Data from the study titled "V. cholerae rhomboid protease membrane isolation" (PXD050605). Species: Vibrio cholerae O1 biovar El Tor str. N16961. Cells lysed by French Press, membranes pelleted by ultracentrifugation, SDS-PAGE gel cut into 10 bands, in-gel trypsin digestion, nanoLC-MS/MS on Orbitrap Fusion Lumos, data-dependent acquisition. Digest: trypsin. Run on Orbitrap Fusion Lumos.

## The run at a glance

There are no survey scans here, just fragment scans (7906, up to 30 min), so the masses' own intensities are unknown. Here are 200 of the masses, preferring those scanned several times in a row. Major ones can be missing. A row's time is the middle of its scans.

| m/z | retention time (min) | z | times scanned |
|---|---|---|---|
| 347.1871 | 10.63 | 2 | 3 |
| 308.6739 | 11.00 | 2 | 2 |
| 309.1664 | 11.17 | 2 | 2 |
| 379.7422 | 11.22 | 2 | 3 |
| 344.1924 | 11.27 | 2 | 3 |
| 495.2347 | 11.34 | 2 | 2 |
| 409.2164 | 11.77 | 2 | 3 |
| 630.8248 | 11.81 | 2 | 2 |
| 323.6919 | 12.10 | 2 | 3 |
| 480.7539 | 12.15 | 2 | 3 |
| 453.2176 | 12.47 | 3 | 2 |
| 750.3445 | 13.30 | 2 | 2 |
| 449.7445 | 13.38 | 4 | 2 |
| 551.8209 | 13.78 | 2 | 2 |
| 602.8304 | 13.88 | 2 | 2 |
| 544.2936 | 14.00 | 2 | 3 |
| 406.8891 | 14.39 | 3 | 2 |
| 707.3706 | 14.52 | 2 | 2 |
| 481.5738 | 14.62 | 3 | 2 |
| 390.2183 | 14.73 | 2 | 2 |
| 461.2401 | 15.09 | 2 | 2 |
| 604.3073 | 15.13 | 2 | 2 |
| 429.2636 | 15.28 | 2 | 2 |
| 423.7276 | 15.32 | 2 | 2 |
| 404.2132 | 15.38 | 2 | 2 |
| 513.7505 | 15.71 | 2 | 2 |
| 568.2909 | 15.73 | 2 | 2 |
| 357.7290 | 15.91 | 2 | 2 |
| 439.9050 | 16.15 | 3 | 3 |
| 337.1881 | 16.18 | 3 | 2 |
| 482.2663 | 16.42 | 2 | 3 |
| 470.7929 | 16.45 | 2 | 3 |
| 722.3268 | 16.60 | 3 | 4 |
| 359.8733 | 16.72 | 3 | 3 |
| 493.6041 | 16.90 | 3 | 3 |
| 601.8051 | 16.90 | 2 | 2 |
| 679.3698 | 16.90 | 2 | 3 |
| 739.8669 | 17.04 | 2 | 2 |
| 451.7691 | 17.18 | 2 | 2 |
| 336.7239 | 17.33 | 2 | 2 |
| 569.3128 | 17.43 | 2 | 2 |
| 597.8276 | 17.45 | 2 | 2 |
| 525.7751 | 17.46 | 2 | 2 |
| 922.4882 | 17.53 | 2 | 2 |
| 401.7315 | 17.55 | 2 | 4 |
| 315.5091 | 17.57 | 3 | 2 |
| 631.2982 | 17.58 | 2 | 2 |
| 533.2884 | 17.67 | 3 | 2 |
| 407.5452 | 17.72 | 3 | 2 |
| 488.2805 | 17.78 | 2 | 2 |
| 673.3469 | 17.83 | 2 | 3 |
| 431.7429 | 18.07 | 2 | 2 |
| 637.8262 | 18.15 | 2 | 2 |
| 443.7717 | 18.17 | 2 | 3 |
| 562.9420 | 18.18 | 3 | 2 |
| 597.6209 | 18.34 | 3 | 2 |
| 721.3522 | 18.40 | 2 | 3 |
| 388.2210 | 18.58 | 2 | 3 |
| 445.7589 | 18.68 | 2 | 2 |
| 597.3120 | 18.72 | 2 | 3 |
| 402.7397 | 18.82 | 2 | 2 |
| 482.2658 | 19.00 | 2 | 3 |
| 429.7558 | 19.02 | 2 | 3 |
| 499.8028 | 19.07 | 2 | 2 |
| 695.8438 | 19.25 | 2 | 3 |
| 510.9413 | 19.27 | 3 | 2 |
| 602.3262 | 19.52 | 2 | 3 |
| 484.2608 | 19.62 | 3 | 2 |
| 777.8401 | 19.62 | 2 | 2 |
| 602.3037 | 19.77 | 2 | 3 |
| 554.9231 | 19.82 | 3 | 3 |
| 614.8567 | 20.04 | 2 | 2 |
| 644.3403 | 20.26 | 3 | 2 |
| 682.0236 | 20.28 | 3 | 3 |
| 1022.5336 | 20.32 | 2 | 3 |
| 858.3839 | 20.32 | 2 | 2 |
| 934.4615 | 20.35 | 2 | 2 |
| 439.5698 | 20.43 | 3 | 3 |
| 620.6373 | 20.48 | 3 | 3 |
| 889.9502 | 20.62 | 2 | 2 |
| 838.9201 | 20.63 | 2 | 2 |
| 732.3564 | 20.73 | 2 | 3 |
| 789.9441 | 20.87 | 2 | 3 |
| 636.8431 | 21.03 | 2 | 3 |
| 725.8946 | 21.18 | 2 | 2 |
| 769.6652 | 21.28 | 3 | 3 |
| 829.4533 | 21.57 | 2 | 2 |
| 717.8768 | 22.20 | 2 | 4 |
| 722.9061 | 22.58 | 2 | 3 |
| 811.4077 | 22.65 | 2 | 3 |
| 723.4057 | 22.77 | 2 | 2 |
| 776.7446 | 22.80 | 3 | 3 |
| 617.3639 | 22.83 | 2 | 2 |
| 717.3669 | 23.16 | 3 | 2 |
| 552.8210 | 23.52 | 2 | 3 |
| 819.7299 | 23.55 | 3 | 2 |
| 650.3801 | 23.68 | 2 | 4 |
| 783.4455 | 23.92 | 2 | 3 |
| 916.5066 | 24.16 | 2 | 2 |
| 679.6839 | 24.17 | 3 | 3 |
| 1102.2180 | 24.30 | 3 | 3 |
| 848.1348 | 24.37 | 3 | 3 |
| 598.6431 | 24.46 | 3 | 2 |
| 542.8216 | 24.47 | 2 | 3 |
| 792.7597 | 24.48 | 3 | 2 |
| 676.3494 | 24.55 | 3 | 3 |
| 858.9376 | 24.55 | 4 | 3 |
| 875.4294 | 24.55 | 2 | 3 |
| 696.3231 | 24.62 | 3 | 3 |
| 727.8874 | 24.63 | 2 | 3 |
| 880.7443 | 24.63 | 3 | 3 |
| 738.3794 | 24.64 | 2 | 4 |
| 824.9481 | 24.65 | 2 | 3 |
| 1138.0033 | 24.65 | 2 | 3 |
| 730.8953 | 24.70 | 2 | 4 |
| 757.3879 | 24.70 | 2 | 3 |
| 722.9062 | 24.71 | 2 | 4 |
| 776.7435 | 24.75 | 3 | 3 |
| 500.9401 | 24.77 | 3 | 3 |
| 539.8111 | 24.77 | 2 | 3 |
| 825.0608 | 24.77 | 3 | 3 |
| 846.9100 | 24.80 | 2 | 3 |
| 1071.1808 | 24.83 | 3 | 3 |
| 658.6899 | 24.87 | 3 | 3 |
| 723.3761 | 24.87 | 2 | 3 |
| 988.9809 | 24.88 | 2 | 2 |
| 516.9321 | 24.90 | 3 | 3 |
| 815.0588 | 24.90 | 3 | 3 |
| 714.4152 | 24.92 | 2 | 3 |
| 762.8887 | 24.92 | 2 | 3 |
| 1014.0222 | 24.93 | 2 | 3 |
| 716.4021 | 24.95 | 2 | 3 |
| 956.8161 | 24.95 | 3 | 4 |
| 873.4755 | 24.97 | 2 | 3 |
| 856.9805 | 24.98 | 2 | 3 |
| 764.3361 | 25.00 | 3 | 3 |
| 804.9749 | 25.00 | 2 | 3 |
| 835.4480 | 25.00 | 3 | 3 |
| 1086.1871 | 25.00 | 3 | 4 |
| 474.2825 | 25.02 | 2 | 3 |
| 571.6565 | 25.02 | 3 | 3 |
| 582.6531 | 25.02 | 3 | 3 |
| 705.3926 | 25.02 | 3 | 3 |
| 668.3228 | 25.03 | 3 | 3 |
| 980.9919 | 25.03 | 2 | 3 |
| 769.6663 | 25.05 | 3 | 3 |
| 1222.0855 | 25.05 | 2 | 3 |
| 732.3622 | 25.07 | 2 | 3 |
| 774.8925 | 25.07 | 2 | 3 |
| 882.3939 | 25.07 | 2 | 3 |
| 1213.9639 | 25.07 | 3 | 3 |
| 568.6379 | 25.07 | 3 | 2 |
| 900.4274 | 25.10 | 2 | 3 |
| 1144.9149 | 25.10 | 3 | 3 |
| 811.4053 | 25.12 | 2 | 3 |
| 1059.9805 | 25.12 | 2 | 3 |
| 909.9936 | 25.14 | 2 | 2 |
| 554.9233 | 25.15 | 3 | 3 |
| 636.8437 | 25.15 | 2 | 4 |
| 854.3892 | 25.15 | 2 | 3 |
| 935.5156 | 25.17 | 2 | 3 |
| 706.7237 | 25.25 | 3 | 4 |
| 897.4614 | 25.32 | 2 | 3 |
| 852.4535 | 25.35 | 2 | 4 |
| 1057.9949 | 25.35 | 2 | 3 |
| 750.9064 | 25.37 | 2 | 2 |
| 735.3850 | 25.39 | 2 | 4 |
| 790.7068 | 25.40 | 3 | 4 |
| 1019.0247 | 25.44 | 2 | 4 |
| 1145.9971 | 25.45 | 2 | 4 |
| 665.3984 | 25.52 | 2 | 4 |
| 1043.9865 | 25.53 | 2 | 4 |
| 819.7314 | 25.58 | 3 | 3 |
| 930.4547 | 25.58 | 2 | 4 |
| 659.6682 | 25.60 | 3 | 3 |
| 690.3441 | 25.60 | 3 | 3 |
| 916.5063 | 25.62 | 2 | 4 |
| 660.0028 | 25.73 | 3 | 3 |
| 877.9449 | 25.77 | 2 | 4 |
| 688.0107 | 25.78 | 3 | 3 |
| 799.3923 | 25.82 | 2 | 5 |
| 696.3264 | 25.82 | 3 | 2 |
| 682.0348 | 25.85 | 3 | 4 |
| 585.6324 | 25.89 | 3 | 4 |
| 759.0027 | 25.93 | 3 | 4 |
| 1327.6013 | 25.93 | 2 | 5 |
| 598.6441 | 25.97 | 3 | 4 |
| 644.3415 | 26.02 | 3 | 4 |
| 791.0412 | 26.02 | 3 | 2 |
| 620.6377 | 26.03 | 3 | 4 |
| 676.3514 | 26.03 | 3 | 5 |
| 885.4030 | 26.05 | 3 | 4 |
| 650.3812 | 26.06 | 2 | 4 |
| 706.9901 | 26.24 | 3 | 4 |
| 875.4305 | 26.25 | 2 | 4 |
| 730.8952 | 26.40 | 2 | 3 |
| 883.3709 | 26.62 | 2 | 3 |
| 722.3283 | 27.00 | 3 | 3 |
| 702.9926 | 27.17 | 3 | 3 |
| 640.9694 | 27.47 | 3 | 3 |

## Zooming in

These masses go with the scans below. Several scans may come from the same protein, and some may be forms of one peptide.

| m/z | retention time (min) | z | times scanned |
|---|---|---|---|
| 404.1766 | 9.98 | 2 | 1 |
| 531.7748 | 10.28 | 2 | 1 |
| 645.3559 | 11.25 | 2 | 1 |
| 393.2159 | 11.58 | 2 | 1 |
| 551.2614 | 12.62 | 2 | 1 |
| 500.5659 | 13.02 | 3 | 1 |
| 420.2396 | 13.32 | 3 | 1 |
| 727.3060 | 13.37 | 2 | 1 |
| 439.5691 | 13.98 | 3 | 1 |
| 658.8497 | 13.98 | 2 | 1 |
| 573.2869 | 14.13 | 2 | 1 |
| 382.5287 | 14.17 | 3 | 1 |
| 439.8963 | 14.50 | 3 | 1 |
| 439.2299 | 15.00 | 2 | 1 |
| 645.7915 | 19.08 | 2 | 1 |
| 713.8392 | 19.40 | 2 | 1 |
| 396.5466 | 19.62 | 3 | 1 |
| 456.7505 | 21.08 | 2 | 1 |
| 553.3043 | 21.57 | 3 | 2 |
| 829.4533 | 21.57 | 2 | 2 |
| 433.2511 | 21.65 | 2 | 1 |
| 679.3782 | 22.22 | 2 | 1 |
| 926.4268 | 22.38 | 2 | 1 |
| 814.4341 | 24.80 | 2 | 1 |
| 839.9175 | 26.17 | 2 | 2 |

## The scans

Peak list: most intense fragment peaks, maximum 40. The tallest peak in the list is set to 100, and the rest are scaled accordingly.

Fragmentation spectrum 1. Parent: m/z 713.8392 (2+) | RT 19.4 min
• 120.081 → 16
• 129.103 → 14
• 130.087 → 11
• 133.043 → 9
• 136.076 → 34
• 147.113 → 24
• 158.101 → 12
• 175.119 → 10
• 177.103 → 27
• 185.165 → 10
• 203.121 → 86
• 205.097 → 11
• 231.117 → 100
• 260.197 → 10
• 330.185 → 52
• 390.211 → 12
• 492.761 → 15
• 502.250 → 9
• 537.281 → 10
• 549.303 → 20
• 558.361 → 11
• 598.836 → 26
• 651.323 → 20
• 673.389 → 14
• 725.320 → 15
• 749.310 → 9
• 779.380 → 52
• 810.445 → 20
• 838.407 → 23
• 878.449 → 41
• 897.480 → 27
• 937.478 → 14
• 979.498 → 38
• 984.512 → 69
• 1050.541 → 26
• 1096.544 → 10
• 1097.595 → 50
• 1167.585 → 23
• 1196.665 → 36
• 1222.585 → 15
Sequence: GFGDATVQNFGSAR
Confidence: 99%
Protein: Protein-export membrane protein SecF (secF, Q9KTY6)
Ion assignments: immonium F at 120.081; y1 at 175.119; a2 at 177.103; b2 at 205.097; y4 at 390.211; y5 at 537.281; y6 at 651.323; y7 at 779.380; y8 at 878.449; y9 at 979.498; y10 at 1050.541; y12 at 1222.585

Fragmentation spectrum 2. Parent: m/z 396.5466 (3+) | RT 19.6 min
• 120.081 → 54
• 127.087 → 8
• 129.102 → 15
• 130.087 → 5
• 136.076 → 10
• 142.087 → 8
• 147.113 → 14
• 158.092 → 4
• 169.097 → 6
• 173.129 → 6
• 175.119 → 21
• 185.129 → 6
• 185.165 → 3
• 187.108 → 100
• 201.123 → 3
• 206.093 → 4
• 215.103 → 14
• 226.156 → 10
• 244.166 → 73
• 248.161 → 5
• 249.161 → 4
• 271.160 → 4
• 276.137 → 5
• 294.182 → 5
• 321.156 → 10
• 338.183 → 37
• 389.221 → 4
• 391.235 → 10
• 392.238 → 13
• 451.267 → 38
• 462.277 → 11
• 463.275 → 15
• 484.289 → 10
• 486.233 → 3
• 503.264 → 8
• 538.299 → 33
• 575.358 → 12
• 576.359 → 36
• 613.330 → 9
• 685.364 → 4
Sequence: M(ox)KLNFSLYR
Confidence: 99%
Protein: Succinate dehydrogenase iron-sulfur subunit (VC_2088, Q9KQB2)
Ion assignments: immonium F at 120.081; immonium Y at 136.076; y1-NH3 at 158.092; y1 at 175.119; b2 at 276.137; y2-NH3 at 321.156; y2 at 338.183; b3 at 389.221; y3 at 451.267; b4-NH3 at 486.233; b4 at 503.264; y4 at 538.299; y5 at 685.364

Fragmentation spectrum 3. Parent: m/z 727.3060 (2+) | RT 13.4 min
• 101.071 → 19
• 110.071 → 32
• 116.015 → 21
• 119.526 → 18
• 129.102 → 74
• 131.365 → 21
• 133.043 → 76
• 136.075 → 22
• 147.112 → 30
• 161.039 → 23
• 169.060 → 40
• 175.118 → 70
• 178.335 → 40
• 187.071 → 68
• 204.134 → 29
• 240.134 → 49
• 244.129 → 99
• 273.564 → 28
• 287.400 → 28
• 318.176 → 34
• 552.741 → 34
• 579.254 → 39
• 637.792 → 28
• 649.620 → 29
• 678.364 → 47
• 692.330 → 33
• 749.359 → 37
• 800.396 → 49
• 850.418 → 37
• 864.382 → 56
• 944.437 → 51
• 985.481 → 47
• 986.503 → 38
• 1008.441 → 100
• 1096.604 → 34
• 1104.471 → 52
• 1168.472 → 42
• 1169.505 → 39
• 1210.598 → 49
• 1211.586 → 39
Sequence: EGVC(cam)GSDGLNM(ox)NGK
Confidence: 99%
Protein: Succinate dehydrogenase iron-sulfur subunit (VC_2088, Q9KQB2)
Ion assignments: y1-H2O at 129.102; immonium C(cam) at 133.043; y1 at 147.112; b2-H2O at 169.060; b2 at 187.071; y2 at 204.134; y3 at 318.176; y5 at 579.254; y6 at 692.330; y7 at 749.359; y8 at 864.382; y10-CH4SO at 944.437; y10 at 1008.441; y11-CH4SO at 1104.471; y11 at 1168.472

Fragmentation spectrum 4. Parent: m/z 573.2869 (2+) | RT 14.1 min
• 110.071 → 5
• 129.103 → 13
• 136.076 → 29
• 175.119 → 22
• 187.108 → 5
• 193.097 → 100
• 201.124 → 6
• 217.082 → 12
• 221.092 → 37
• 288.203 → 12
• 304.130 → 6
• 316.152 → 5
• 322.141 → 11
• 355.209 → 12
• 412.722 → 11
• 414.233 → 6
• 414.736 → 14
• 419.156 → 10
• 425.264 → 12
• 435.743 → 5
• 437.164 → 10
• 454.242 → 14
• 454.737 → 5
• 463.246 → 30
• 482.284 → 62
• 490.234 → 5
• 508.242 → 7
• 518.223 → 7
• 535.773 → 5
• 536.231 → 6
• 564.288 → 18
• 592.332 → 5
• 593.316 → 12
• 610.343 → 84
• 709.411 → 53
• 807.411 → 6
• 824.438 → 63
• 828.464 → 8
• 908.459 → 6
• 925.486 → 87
Sequence: GYTDVQGHLR
Confidence: 99%
Protein: Transcriptional regulator, TetR family (VC_1741, Q9KRA1)
Ion assignments: immonium H at 110.071; immonium Y at 136.076; y1 at 175.119; a2 at 193.097; int. TD at 217.082; b2 at 221.092; y2 at 288.203; b3-H2O at 304.130; int. TDV at 316.152; b3 at 322.141; y6++ at 355.209; y7++ at 412.722; b4-H2O at 419.156; y3 at 425.264; b4 at 437.164; y8-H2O++ at 454.242; y8-NH3++ at 454.737; y8++ at 463.246; y4 at 482.284; a5 at 508.242; b5-H2O at 518.223; y9-H2O++ at 535.773; b5 at 536.231; precursor-H2O++ at 564.288; y5-NH3 at 593.316; y5 at 610.343; y6 at 709.411; y7-NH3 at 807.411; y7 at 824.438; y8-NH3 at 908.459; y8 at 925.486

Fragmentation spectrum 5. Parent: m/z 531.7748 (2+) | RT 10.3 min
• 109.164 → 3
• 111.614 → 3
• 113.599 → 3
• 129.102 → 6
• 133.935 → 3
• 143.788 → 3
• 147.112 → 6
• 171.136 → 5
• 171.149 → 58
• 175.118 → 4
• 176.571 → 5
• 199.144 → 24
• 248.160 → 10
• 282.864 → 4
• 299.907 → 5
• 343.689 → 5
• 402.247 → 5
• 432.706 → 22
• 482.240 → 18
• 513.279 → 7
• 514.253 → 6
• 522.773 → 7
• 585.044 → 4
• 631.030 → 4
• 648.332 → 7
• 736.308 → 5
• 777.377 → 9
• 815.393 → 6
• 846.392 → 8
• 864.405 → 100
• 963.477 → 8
Sequence: VVSEDRETK
Confidence: 99%
Protein: CRM domain-containing protein (VC_0635, Q9KU88)
Ion assignments: y1-H2O at 129.102; y1 at 147.112; a2 at 171.149; b2 at 199.144; y2 at 248.160; y7++ at 432.706; y8++ at 482.240; precursor-H2O++ at 522.773; y5 at 648.332; y6 at 777.377; b7 at 815.393; y7-H2O at 846.392; y7 at 864.405; y8 at 963.477

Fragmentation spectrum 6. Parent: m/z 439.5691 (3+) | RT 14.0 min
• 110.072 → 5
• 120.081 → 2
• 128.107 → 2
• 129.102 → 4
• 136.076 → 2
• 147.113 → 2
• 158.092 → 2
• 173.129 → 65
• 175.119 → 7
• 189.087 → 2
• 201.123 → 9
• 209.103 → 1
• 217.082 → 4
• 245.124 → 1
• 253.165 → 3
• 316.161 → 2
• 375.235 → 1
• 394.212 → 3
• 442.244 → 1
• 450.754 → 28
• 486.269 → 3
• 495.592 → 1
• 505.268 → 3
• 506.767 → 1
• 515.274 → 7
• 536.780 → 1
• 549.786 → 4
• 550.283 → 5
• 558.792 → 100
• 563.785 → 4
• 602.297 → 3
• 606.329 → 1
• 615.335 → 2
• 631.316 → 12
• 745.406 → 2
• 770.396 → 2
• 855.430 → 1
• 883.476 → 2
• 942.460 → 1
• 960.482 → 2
Sequence: SLSELRPNGTSR
Confidence: 99%
Protein: Transcriptional regulator, TetR family (VC_1741, Q9KRA1)
Ion assignments: y1-NH3 at 158.092; a2 at 173.129; y1 at 175.119; int. TS at 189.087; b2 at 201.123; int. SE at 217.082; y2-NH3 at 245.124; y6++ at 316.161; y7++ at 394.212; y8-NH3++ at 442.244; y8++ at 450.754; int. SELR at 486.269; y9-NH3++ at 506.767; y9++ at 515.274; y10-H2O++ at 549.786; y10-NH3++ at 550.283; y10++ at 558.792; y11-H2O++ at 606.329; y11++ at 615.335; y6 at 631.316; y7-NH3 at 770.396; y8-NH3 at 883.476

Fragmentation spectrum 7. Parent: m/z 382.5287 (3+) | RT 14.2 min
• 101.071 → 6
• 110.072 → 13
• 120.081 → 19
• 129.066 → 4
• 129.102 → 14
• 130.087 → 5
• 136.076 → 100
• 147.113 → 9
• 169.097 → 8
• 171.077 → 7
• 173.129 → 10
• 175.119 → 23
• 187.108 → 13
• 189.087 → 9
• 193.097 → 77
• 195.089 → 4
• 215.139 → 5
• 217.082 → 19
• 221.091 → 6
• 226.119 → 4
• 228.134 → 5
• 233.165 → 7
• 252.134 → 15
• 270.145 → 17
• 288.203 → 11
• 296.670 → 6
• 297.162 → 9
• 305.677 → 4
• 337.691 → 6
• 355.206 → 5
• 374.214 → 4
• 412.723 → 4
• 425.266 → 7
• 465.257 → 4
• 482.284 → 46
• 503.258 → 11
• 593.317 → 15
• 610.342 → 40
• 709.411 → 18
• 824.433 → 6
Same neutral mass as scan 4, at another charge and at about the same time. Recurring here: that scan's y2, y3, y4, y5, y6, y6++, y7 and y7++.
Sequence: GYTDVQGHLR
Confidence: 99%
Protein: Transcriptional regulator, TetR family (VC_1741, Q9KRA1)
Ion assignments: immonium Q at 101.071; immonium H at 110.072; immonium Y at 136.076; y1 at 175.119; int. TD-CO at 189.087; a2 at 193.097; int. GH at 195.089; int. TD at 217.082; b2 at 221.091; int. VQ at 228.134; y2 at 288.203; y5-NH3++ at 297.162; y5++ at 305.677; y6++ at 355.206; y7++ at 412.723; y3 at 425.266; y4-NH3 at 465.257; y4 at 482.284; y5-NH3 at 593.317; y5 at 610.342; y6 at 709.411; y7 at 824.433

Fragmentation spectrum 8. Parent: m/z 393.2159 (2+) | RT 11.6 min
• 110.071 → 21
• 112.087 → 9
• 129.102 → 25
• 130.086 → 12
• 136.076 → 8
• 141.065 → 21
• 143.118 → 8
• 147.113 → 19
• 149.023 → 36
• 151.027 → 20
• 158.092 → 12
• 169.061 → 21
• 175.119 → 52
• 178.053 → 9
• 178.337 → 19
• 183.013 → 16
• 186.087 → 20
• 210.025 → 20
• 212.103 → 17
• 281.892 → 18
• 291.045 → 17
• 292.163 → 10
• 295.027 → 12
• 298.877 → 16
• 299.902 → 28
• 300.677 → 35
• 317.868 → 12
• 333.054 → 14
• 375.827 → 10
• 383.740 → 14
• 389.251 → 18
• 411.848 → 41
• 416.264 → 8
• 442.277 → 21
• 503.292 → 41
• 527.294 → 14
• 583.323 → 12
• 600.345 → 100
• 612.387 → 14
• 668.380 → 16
Sequence: ANPNLTR
Confidence: 95%
Protein: Transcriptional regulator, TetR family (VC_1741, Q9KRA1)
Ion assignments: immonium R-NH3 at 112.087; a2 at 158.092; b2-NH3 at 169.061; y1 at 175.119; b2 at 186.087; y5-NH3++ at 292.163; y5++ at 300.677; y3 at 389.251; y4 at 503.292; y5-NH3 at 583.323; y5 at 600.345

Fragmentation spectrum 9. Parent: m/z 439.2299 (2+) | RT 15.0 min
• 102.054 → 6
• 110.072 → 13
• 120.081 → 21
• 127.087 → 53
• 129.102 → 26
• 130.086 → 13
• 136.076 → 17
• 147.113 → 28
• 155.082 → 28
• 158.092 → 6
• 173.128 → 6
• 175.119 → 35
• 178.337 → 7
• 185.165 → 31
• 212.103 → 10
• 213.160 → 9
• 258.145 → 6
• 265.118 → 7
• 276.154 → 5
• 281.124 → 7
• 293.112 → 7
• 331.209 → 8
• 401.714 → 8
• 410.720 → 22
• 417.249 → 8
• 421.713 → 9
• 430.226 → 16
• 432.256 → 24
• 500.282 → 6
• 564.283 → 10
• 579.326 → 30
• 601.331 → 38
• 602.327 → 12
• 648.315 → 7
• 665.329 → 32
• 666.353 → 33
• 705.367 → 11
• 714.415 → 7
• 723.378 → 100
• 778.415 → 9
Sequence: GPGSFTGVR
Confidence: 99%
Protein: tRNA threonylcarbamoyladenosine biosynthesis protein TsaB (VC_1989, Q9KQK9)
Ion assignments: immonium F at 120.081; a2 at 127.087; b2 at 155.082; y1-NH3 at 158.092; y1 at 175.119; b3 at 212.103; int. TGV at 258.145; b4-H2O at 281.124; y3 at 331.209; y8-H2O++ at 401.714; y8++ at 410.720; precursor-H2O++ at 430.226; y4 at 432.256; y5 at 579.326; y6 at 666.353; y7-H2O at 705.367; y7 at 723.378

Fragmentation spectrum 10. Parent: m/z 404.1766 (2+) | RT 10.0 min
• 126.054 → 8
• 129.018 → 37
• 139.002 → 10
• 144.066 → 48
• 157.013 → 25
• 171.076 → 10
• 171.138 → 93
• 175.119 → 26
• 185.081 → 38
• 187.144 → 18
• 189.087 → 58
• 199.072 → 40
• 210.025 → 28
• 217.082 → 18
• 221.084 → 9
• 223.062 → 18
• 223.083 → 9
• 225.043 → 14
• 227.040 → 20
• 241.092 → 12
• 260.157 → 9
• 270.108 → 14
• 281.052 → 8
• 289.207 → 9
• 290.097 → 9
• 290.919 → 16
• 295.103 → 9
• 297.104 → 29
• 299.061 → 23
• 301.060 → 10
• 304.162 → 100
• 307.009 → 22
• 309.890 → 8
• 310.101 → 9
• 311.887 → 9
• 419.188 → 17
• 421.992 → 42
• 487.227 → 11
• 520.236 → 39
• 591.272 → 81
Sequence: DTATDER
Confidence: 99%
Protein: Succinate dehydrogenase iron-sulfur subunit (VC_2088, Q9KQB2)
Ion assignments: y1 at 175.119; a2 at 189.087; b2-H2O at 199.072; b2 at 217.082; b3-H2O at 270.108; y2 at 304.162; y3 at 419.188; y4 at 520.236; y5 at 591.272

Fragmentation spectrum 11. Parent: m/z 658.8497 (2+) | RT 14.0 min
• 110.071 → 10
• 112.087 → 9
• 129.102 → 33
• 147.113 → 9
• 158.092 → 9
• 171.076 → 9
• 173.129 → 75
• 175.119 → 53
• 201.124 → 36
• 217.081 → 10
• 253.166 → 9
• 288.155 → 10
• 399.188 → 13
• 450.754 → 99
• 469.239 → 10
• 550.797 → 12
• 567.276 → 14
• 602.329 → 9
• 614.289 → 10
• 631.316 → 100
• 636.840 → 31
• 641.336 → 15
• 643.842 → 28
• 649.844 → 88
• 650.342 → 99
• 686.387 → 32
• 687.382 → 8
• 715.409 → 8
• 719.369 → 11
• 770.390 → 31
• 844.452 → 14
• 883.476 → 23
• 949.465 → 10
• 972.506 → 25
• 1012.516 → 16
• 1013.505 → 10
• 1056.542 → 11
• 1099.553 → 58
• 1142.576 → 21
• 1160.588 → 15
Same neutral mass as scan 6, at another charge and at about the same time. Shared peaks include scan 6's b2, y1, y6 and y8++.
Sequence: SLSELRPNGTSR
Confidence: 90%
Protein: Transcriptional regulator, TetR family (VC_1741, Q9KRA1)
Ion assignments: immonium R-NH3 at 112.087; y1-NH3 at 158.092; a2 at 173.129; y1 at 175.119; b2 at 201.124; int. SE at 217.081; b3 at 288.155; b4-H2O at 399.188; y8++ at 450.754; b9-NH3++ at 469.239; y6-NH3 at 614.289; y6 at 631.316; precursor-H2O++ at 649.844; precursor-NH3++ at 650.342; b6 at 686.387; y7-NH3 at 770.390; y8-NH3 at 883.476; y9-NH3 at 1012.516; y10-NH3 at 1099.553; b11 at 1142.576

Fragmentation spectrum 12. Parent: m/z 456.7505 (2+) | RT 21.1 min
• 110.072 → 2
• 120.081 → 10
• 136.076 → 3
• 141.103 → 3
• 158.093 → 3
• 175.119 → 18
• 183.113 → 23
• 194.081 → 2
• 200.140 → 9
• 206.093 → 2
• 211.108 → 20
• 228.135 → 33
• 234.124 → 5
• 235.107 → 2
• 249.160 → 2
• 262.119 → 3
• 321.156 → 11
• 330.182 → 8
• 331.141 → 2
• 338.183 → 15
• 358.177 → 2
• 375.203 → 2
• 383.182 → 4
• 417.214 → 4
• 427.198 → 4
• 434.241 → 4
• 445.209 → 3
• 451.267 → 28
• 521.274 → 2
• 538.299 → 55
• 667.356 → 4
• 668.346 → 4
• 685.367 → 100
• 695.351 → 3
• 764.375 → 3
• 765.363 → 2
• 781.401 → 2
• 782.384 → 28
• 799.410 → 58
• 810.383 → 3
Against scan 2, the neutral mass is about 275.13 Da lighter. The peaks in common include scan 2's y1, y2, y3, y4 and y5. Moved by the same mass: scan 2's b4 to 228.135 (b2 here).
Sequence: LNFSLYR
Confidence: 99%
Protein: Succinate dehydrogenase iron-sulfur subunit (VC_2088, Q9KQB2)
Ion assignments: immonium F at 120.081; immonium Y at 136.076; y1-NH3 at 158.093; y1 at 175.119; a2 at 200.140; b2-NH3 at 211.108; b2 at 228.135; int. NF-CO at 234.124; int. FS at 235.107; int. NF at 262.119; y2-NH3 at 321.156; y2 at 338.183; b3-NH3 at 358.177; b3 at 375.203; y3-NH3 at 434.241; b4-NH3 at 445.209; y3 at 451.267; y4-NH3 at 521.274; y4 at 538.299; y5-H2O at 667.356; y5-NH3 at 668.346; y5 at 685.367; y6-H2O at 781.401; y6-NH3 at 782.384; y6 at 799.410

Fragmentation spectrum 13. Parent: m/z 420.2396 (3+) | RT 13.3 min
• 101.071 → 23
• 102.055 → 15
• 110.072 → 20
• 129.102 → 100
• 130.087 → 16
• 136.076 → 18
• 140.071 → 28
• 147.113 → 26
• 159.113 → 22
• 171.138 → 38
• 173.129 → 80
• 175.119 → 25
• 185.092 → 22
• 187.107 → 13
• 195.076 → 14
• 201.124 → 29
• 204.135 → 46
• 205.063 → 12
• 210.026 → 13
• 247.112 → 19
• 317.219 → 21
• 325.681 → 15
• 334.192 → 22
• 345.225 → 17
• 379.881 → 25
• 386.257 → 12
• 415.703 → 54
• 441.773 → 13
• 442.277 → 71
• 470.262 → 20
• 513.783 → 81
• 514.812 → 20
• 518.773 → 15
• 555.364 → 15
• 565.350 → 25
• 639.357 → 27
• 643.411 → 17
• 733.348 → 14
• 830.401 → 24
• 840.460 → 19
Sequence: ETGAEKVQVIGK
Confidence: 99%
Protein: CRM domain-containing protein (VC_0635, Q9KU88)
Ion assignments: immonium Q at 101.071; a1 at 102.055; y1-H2O at 129.102; y1-NH3 at 130.087; y1 at 147.113; y3++ at 159.113; y2-NH3 at 187.107; y2 at 204.135; y3 at 317.219; y7++ at 386.257; y8-H2O++ at 441.773; y10++ at 514.812; y6 at 643.411

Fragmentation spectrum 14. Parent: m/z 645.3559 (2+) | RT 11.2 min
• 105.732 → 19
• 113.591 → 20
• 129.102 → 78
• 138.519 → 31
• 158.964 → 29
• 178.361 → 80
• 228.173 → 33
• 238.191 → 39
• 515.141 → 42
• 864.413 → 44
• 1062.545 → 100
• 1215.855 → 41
Sequence: VKVVSEDRETK
Confidence: 60%
Also possible: something unlisted, probability 40%
Protein: CRM domain-containing protein (VC_0635, Q9KU88), if the peptide is right
Ion assignments: y1-H2O at 129.102; b2 at 228.173; y7 at 864.413; y9 at 1062.545

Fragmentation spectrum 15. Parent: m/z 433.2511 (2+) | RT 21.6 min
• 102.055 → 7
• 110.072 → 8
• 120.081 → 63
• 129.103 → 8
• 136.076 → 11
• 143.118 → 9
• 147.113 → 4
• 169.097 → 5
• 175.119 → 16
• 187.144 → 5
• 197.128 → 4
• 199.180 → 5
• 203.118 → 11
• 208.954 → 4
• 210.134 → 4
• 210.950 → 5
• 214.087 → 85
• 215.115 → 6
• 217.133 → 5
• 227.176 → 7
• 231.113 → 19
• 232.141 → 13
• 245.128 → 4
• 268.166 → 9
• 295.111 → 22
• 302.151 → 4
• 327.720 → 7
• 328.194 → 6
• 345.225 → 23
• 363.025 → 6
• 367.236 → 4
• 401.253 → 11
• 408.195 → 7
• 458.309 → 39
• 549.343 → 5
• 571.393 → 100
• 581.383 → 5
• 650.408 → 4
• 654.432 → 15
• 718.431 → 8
Sequence: FM(ox)LLIGR
Confidence: 99%
Protein: Transcriptional regulator, TetR family (VC_1741, Q9KRA1)
Ion assignments: immonium F at 120.081; y1 at 175.119; int. LL-CO at 199.180; y2-NH3 at 215.115; int. LL at 227.176; b2-CH4SO at 231.113; y2 at 232.141; b2 at 295.111; y3-NH3 at 328.194; y3 at 345.225; precursor-CH4SO++ at 401.253; b3 at 408.195; y4 at 458.309; y5 at 571.393; y6-CH4SO at 654.432; y6 at 718.431

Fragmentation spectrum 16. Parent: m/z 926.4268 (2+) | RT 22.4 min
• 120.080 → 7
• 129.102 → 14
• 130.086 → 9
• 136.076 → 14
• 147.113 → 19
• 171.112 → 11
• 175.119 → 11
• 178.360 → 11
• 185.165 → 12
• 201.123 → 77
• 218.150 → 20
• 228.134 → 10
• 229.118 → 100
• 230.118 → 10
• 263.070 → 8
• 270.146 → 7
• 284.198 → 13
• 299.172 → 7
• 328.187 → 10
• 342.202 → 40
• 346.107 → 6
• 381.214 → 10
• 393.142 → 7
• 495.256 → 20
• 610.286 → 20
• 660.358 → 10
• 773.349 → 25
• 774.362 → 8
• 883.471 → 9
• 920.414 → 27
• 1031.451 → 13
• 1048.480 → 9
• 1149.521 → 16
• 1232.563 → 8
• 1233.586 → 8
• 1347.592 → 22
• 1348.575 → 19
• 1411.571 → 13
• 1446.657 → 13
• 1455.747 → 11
Sequence: DLIVDM(ox)TQFYDNYAK
Confidence: 99%
Protein: Succinate dehydrogenase iron-sulfur subunit (VC_2088, Q9KQB2)
Ion assignments: immonium F at 120.080; y1-H2O at 129.102; y1-NH3 at 130.086; immonium Y at 136.076; y1 at 147.113; a2 at 201.123; y2 at 218.150; b2 at 229.118; int. DM(ox) at 263.070; int. IVD at 328.187; b3 at 342.202; y3 at 381.214; int. YDN at 393.142; y4 at 495.256; y5 at 610.286; y6 at 773.349; y7 at 920.414; y8-NH3 at 1031.451; y8 at 1048.480; y9 at 1149.521; y10-CH4SO at 1232.563; y11-CH4SO at 1347.592; y11 at 1411.571; y12-CH4SO at 1446.657

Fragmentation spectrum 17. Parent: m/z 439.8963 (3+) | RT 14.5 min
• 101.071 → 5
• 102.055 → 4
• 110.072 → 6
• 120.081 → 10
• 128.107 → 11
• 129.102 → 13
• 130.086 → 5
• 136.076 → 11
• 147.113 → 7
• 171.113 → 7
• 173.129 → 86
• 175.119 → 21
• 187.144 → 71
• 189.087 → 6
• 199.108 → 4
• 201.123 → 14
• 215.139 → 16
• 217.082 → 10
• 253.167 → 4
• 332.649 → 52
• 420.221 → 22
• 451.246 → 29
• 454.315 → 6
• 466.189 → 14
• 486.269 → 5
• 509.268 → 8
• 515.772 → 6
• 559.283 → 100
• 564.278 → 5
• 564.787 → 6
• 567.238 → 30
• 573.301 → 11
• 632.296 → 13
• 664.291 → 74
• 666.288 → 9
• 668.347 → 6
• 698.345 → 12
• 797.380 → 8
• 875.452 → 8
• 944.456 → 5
Against scan 6, the neutral mass is about 0.98 Da heavier. Shared peaks include that scan's b2 and y1. Shifted by that mass, divided by the ion's charge: scan 6's y6 to 632.296, y8++ to 451.246, y9++ to 515.772, y10++ to 559.283.
Sequence: SLSELRPN(deam)GTSR
Confidence: 95%
Protein: Transcriptional regulator, TetR family (VC_1741, Q9KRA1)
Ion assignments: immonium E at 102.055; a2 at 173.129; y1 at 175.119; b2 at 201.123; y4 at 420.221; y8++ at 451.246; int. SELR at 486.269; y9++ at 515.772; y10++ at 559.283; y6 at 632.296

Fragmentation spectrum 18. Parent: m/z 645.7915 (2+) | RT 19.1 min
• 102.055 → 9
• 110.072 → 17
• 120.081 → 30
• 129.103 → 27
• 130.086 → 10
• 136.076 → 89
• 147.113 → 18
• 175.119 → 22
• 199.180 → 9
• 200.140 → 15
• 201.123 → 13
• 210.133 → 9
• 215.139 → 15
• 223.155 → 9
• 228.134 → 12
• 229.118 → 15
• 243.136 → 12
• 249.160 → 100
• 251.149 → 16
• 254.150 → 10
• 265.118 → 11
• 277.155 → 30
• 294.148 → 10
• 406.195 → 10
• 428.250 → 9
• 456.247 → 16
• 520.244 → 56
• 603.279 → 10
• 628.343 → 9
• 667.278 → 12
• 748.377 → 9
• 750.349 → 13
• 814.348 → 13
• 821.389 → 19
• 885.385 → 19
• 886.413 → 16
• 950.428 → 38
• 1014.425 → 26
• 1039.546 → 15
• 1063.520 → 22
Sequence: YLEAFM(ox)PEM(ox)K
Confidence: 99%
Protein: Transcriptional regulator, TetR family (VC_1741, Q9KRA1)
Ion assignments: immonium E at 102.055; immonium F at 120.081; y1-H2O at 129.103; y1-NH3 at 130.086; immonium Y at 136.076; y1 at 147.113; int. LE-CO at 215.139; int. LE at 243.136; a2 at 249.160; b2 at 277.155; y2 at 294.148; b3 at 406.195; y4-CH4SO at 456.247; y4 at 520.244; y5-CH4SO at 603.279; y5 at 667.278; y6-CH4SO at 750.349; y6 at 814.348; y7-CH4SO at 821.389; y7 at 885.385; y8-CH4SO at 950.428; y8 at 1014.425

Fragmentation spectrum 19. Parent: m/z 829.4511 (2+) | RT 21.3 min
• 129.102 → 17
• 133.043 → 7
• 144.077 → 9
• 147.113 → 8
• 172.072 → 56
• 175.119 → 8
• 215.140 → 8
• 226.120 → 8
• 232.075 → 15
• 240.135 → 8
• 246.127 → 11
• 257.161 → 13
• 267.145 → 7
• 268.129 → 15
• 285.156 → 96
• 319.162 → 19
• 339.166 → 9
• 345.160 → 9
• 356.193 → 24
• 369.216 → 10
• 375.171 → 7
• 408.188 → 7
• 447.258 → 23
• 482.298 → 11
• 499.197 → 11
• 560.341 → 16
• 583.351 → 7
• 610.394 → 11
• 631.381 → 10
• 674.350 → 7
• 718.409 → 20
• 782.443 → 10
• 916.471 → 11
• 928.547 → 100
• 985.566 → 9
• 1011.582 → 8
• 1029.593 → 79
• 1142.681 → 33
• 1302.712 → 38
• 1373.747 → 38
Sequence: NGLAC(cam)ITPLSALKGDK
Confidence: 99%
Protein: Succinate dehydrogenase iron-sulfur subunit (VC_2088, Q9KQB2)
Ion assignments: y1-H2O at 129.102; immonium C(cam) at 133.043; a2 at 144.077; y1 at 147.113; b2 at 172.072; int. IT at 215.140; int. AC(cam) at 232.075; a3 at 257.161; b3-H2O at 267.145; b3-NH3 at 268.129; b3 at 285.156; y3 at 319.162; b4-NH3 at 339.166; int. LAC(cam) at 345.160; b4 at 356.193; int. PLSA at 369.216; int. C(cam)IT at 375.171; y4 at 447.258; int. PLSAL at 482.298; b5-NH3 at 499.197; y5 at 560.341; int. PLSALK at 610.394; y6 at 631.381; y7 at 718.409; y9 at 928.547; y10-H2O at 1011.582; y10 at 1029.593; y11 at 1142.681; y12 at 1302.712; y13 at 1373.747

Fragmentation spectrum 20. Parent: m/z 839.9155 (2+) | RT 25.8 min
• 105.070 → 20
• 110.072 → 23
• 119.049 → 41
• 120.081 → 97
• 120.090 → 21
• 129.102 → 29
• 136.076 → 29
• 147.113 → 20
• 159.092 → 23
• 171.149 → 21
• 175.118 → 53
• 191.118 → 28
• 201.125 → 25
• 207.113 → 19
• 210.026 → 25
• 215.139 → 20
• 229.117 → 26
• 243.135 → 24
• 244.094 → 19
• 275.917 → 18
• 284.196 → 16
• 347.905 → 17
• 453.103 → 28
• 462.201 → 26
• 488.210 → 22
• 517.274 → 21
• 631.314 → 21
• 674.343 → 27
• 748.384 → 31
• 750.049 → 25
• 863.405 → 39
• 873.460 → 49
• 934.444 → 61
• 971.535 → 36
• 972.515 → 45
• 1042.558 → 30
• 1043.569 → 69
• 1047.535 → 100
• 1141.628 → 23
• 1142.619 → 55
Sequence: not identified

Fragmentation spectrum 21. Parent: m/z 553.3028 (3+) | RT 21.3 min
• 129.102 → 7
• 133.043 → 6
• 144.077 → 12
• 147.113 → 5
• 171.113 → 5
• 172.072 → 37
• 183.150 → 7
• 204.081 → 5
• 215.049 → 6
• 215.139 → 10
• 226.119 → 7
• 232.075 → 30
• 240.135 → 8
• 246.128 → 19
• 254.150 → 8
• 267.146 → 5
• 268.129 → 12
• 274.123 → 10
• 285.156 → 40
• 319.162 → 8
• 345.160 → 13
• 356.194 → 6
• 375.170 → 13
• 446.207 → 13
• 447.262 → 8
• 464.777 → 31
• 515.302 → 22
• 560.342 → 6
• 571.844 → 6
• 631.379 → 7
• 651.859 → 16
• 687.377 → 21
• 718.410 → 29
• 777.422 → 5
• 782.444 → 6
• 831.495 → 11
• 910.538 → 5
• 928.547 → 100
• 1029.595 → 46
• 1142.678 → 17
Same neutral mass as scan 19, in a different charge state and at about the same time. Shared peaks include scan 19's y1, y3, y5, y6, y7, y9, y10 and y11.
Sequence: NGLAC(cam)ITPLSALKGDK
Confidence: 99%
Protein: Succinate dehydrogenase iron-sulfur subunit (VC_2088, Q9KQB2)
Ion assignments: y1-H2O at 129.102; immonium C(cam) at 133.043; a2 at 144.077; y1 at 147.113; int. GL at 171.113; b2 at 172.072; int. AC(cam)-CO at 204.081; int. IT at 215.139; int. AC(cam) at 232.075; int. C(cam)I-CO at 246.128; b3-H2O at 267.146; b3-NH3 at 268.129; int. C(cam)I at 274.123; b3 at 285.156; y3 at 319.162; int. LAC(cam) at 345.160; b4 at 356.194; int. C(cam)IT at 375.170; int. AC(cam)IT at 446.207; y9++ at 464.777; y10++ at 515.302; y5 at 560.342; y11++ at 571.844; y6 at 631.379; y12++ at 651.859; y13++ at 687.377; y7 at 718.410; y8 at 831.495; y9-H2O at 910.538; y9 at 928.547; y10 at 1029.595; y11 at 1142.678

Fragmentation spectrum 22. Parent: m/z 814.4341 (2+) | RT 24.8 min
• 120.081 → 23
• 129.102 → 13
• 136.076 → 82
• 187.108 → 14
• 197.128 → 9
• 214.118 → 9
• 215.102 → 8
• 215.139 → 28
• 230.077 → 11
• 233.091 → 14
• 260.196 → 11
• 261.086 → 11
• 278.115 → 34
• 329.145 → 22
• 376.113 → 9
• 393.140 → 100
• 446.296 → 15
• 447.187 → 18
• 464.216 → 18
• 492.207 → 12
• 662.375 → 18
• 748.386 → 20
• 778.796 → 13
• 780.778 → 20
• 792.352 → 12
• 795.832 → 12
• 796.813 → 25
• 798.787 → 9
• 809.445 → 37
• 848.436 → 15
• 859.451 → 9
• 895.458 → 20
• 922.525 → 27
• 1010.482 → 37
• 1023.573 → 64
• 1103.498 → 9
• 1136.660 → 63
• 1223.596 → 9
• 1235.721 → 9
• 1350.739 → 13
Sequence: YNDVLTLFTDSVLK
Confidence: 99%
Protein: Transcriptional regulator, TetR family (VC_1741, Q9KRA1)
Ion assignments: immonium F at 120.081; y1-H2O at 129.102; immonium Y at 136.076; int. LT-H2O at 197.128; int. DV at 215.102; int. LT at 215.139; int. ND at 230.077; y2 at 260.196; b2-NH3 at 261.086; b2 at 278.115; int. NDV at 329.145; b3-NH3 at 376.113; b3 at 393.140; y4 at 446.296; a4 at 464.216; b4 at 492.207; y6 at 662.375; y7 at 809.445; y8 at 922.525; y9 at 1023.573; y10 at 1136.660; y11 at 1235.721; y12 at 1350.739
Likely co-fragmented peptide: VSYGDAQAVETVNVDFGSTDLQK, 3+, precursor 815.06. Ions: b2 at 187.108; y7 at 748.386; b8 at 792.352; y8 at 895.458; y9 at 1010.482; y11 at 1223.596

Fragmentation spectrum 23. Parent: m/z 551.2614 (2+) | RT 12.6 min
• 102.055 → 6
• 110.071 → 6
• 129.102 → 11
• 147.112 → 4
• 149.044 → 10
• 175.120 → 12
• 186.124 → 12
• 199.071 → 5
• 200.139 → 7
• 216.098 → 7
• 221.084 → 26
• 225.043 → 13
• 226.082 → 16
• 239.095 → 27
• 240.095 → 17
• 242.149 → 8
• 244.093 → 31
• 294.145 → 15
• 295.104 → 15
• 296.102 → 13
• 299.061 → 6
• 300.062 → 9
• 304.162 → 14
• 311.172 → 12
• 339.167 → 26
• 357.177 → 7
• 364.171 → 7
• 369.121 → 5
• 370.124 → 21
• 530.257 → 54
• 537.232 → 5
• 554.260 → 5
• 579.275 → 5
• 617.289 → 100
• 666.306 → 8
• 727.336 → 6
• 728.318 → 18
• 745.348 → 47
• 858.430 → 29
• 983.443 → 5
Sequence: ENLQSPEER
Confidence: 99%
Protein: Succinate dehydrogenase iron-sulfur subunit (VC_2088, Q9KQB2)
Ion assignments: a1 at 102.055; y1 at 175.120; a2 at 216.098; b2-H2O at 226.082; int. LQ at 242.149; b2 at 244.093; y2 at 304.162; b3-H2O at 339.167; b3 at 357.177; y6-H2O++ at 364.171; y4 at 530.257; b5-H2O at 554.260; y5 at 617.289; y6-H2O at 727.336; y6-NH3 at 728.318; y6 at 745.348; y7 at 858.430

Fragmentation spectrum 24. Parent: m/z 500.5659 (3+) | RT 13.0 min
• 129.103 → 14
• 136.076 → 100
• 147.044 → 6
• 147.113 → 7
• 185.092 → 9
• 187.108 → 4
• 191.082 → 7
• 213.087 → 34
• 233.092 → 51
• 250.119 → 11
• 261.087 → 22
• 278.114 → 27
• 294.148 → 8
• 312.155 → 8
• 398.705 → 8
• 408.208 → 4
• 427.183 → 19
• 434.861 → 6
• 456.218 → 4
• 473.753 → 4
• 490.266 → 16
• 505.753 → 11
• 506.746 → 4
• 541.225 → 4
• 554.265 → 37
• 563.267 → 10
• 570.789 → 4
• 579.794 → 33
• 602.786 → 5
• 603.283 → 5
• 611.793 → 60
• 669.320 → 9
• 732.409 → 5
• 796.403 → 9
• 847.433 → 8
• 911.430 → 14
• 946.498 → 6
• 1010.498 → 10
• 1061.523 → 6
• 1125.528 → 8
Sequence: YNPDVDNKPYM(ox)K
Confidence: 99%
Protein: Succinate dehydrogenase iron-sulfur subunit (VC_2088, Q9KQB2)
Ion assignments: y1-H2O at 129.103; immonium Y at 136.076; y1 at 147.113; int. PD-CO at 185.092; int. PD at 213.087; a2 at 250.119; b2-NH3 at 261.087; b2 at 278.114; y2 at 294.148; int. PDV at 312.155; y6++ at 398.705; int. PDVD at 427.183; y7++ at 456.218; y8-CH4SO++ at 473.753; y4-CH4SO at 490.266; y8++ at 505.753; int. PDVDN at 541.225; y4 at 554.265; y9++ at 563.267; y10-CH4SO++ at 579.794; y10-H2O++ at 602.786; y10-NH3++ at 603.283; y10++ at 611.793; int. PDVDNK at 669.320; y6-CH4SO at 732.409; y6 at 796.403; y7-CH4SO at 847.433; y7 at 911.430; y8-CH4SO at 946.498; y8 at 1010.498; y9-CH4SO at 1061.523; y9 at 1125.528

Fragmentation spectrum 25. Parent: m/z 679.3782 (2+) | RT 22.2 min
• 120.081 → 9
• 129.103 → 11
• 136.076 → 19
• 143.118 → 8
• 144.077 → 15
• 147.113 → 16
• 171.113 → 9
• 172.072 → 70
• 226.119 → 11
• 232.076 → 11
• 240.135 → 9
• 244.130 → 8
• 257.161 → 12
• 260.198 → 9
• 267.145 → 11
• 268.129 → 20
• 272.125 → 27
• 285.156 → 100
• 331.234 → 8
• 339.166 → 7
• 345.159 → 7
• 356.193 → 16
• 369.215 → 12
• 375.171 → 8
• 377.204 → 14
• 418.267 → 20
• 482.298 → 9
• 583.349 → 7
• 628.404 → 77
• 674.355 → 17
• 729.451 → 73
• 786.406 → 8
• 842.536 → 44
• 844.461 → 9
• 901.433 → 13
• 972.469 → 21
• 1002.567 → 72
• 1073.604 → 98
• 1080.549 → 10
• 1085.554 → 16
Relative to scan 21, this peptide measures about 300.14 Da lighter. Shared peaks include scan 21's b2, b3, b4 and y1. Shifted by that mass: scan 21's y5 to 260.198 (y2 here), y6 to 331.234 (y3 here), y7 to 418.267 (y4 here), y9 to 628.404 (y6 here), y10 to 729.451 (y7 here).
Sequence: NGLAC(cam)ITPLSALK
Confidence: 99%
Protein: Succinate dehydrogenase iron-sulfur subunit (VC_2088, Q9KQB2)
Ion assignments: y1-H2O at 129.103; int. GL-CO at 143.118; a2 at 144.077; y1 at 147.113; int. GL at 171.113; b2 at 172.072; int. AC(cam) at 232.076; a3 at 257.161; y2 at 260.198; b3-H2O at 267.145; b3-NH3 at 268.129; b3 at 285.156; y3 at 331.234; b4-NH3 at 339.166; int. LAC(cam) at 345.159; b4 at 356.193; int. PLSA at 369.215; int. C(cam)IT at 375.171; y4 at 418.267; int. PLSAL at 482.298; y6 at 628.404; y7 at 729.451; y8 at 842.536; y9 at 1002.567; y10 at 1073.604; b11-H2O at 1080.549

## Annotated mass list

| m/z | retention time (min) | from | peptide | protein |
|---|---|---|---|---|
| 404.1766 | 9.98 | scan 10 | DTATDER | Succinate dehydrogenase iron-sulfur subunit (Q9KQB2) |
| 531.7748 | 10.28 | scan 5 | VVSEDRETK | CRM domain-containing protein (Q9KU88) |
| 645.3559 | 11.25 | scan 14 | VKVVSEDRETK (uncertain) | CRM domain-containing protein (Q9KU88), if the peptide is right |
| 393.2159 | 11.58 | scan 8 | ANPNLTR | Transcriptional regulator, TetR family (Q9KRA1) |
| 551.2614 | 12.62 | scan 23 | ENLQSPEER | Succinate dehydrogenase iron-sulfur subunit (Q9KQB2) |
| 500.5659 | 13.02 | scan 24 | YNPDVDNKPYM(ox)K | Succinate dehydrogenase iron-sulfur subunit (Q9KQB2) |
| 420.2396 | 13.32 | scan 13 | ETGAEKVQVIGK | CRM domain-containing protein (Q9KU88) |
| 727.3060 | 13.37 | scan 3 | EGVC(cam)GSDGLNM(ox)NGK | Succinate dehydrogenase iron-sulfur subunit (Q9KQB2) |
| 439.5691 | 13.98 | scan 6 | SLSELRPNGTSR | Transcriptional regulator, TetR family (Q9KRA1) |
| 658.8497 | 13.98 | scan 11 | SLSELRPNGTSR | Transcriptional regulator, TetR family (Q9KRA1) |
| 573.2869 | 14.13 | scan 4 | GYTDVQGHLR | Transcriptional regulator, TetR family (Q9KRA1) |
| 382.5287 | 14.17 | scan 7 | GYTDVQGHLR | Transcriptional regulator, TetR family (Q9KRA1) |
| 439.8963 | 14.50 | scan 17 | SLSELRPN(deam)GTSR | Transcriptional regulator, TetR family (Q9KRA1) |
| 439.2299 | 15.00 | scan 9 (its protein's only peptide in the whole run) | GPGSFTGVR | tRNA threonylcarbamoyladenosine biosynthesis protein TsaB (Q9KQK9) (rests on one peptide) |
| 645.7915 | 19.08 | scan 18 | YLEAFM(ox)PEM(ox)K | Transcriptional regulator, TetR family (Q9KRA1) |
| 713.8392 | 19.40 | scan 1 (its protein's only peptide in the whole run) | GFGDATVQNFGSAR | secF (rests on one peptide) |
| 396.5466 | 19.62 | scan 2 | M(ox)KLNFSLYR | Succinate dehydrogenase iron-sulfur subunit (Q9KQB2) |
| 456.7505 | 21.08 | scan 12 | LNFSLYR | Succinate dehydrogenase iron-sulfur subunit (Q9KQB2) |
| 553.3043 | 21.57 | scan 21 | NGLAC(cam)ITPLSALKGDK | Succinate dehydrogenase iron-sulfur subunit (Q9KQB2) |
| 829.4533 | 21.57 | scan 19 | NGLAC(cam)ITPLSALKGDK | Succinate dehydrogenase iron-sulfur subunit (Q9KQB2) |
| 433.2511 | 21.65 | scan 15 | FM(ox)LLIGR | Transcriptional regulator, TetR family (Q9KRA1) |
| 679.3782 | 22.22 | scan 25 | NGLAC(cam)ITPLSALK | Succinate dehydrogenase iron-sulfur subunit (Q9KQB2) |
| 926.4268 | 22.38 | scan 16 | DLIVDM(ox)TQFYDNYAK | Succinate dehydrogenase iron-sulfur subunit (Q9KQB2) |
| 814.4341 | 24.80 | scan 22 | YNDVLTLFTDSVLK | Transcriptional regulator, TetR family (Q9KRA1) |
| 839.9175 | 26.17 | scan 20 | unassigned | - |

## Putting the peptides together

- Scans 2, 3, 10, 12, 16, 19, 21, 23, 24 and 25: 9 peptides of Succinate dehydrogenase iron-sulfur subunit (VC_2088, Q9KQB2). These scans cover residues 1-21, 57-86, 100-114, 130-138 and 185-191 of its 236 residues.
- Scans 4, 6, 7, 8, 11, 15, 17, 18 and 22: 6 peptides of Transcriptional regulator, TetR family (VC_1741, Q9KRA1). These scans cover residues 77-86, 113-141 and 148-168 of its 224 residues.
- Scans 5 and 13: 2 peptides of CRM domain-containing protein (VC_0635, Q9KU88). These scans cover residues 51-59 and 69-80 of its 98 residues. Scan 14 may belong here too.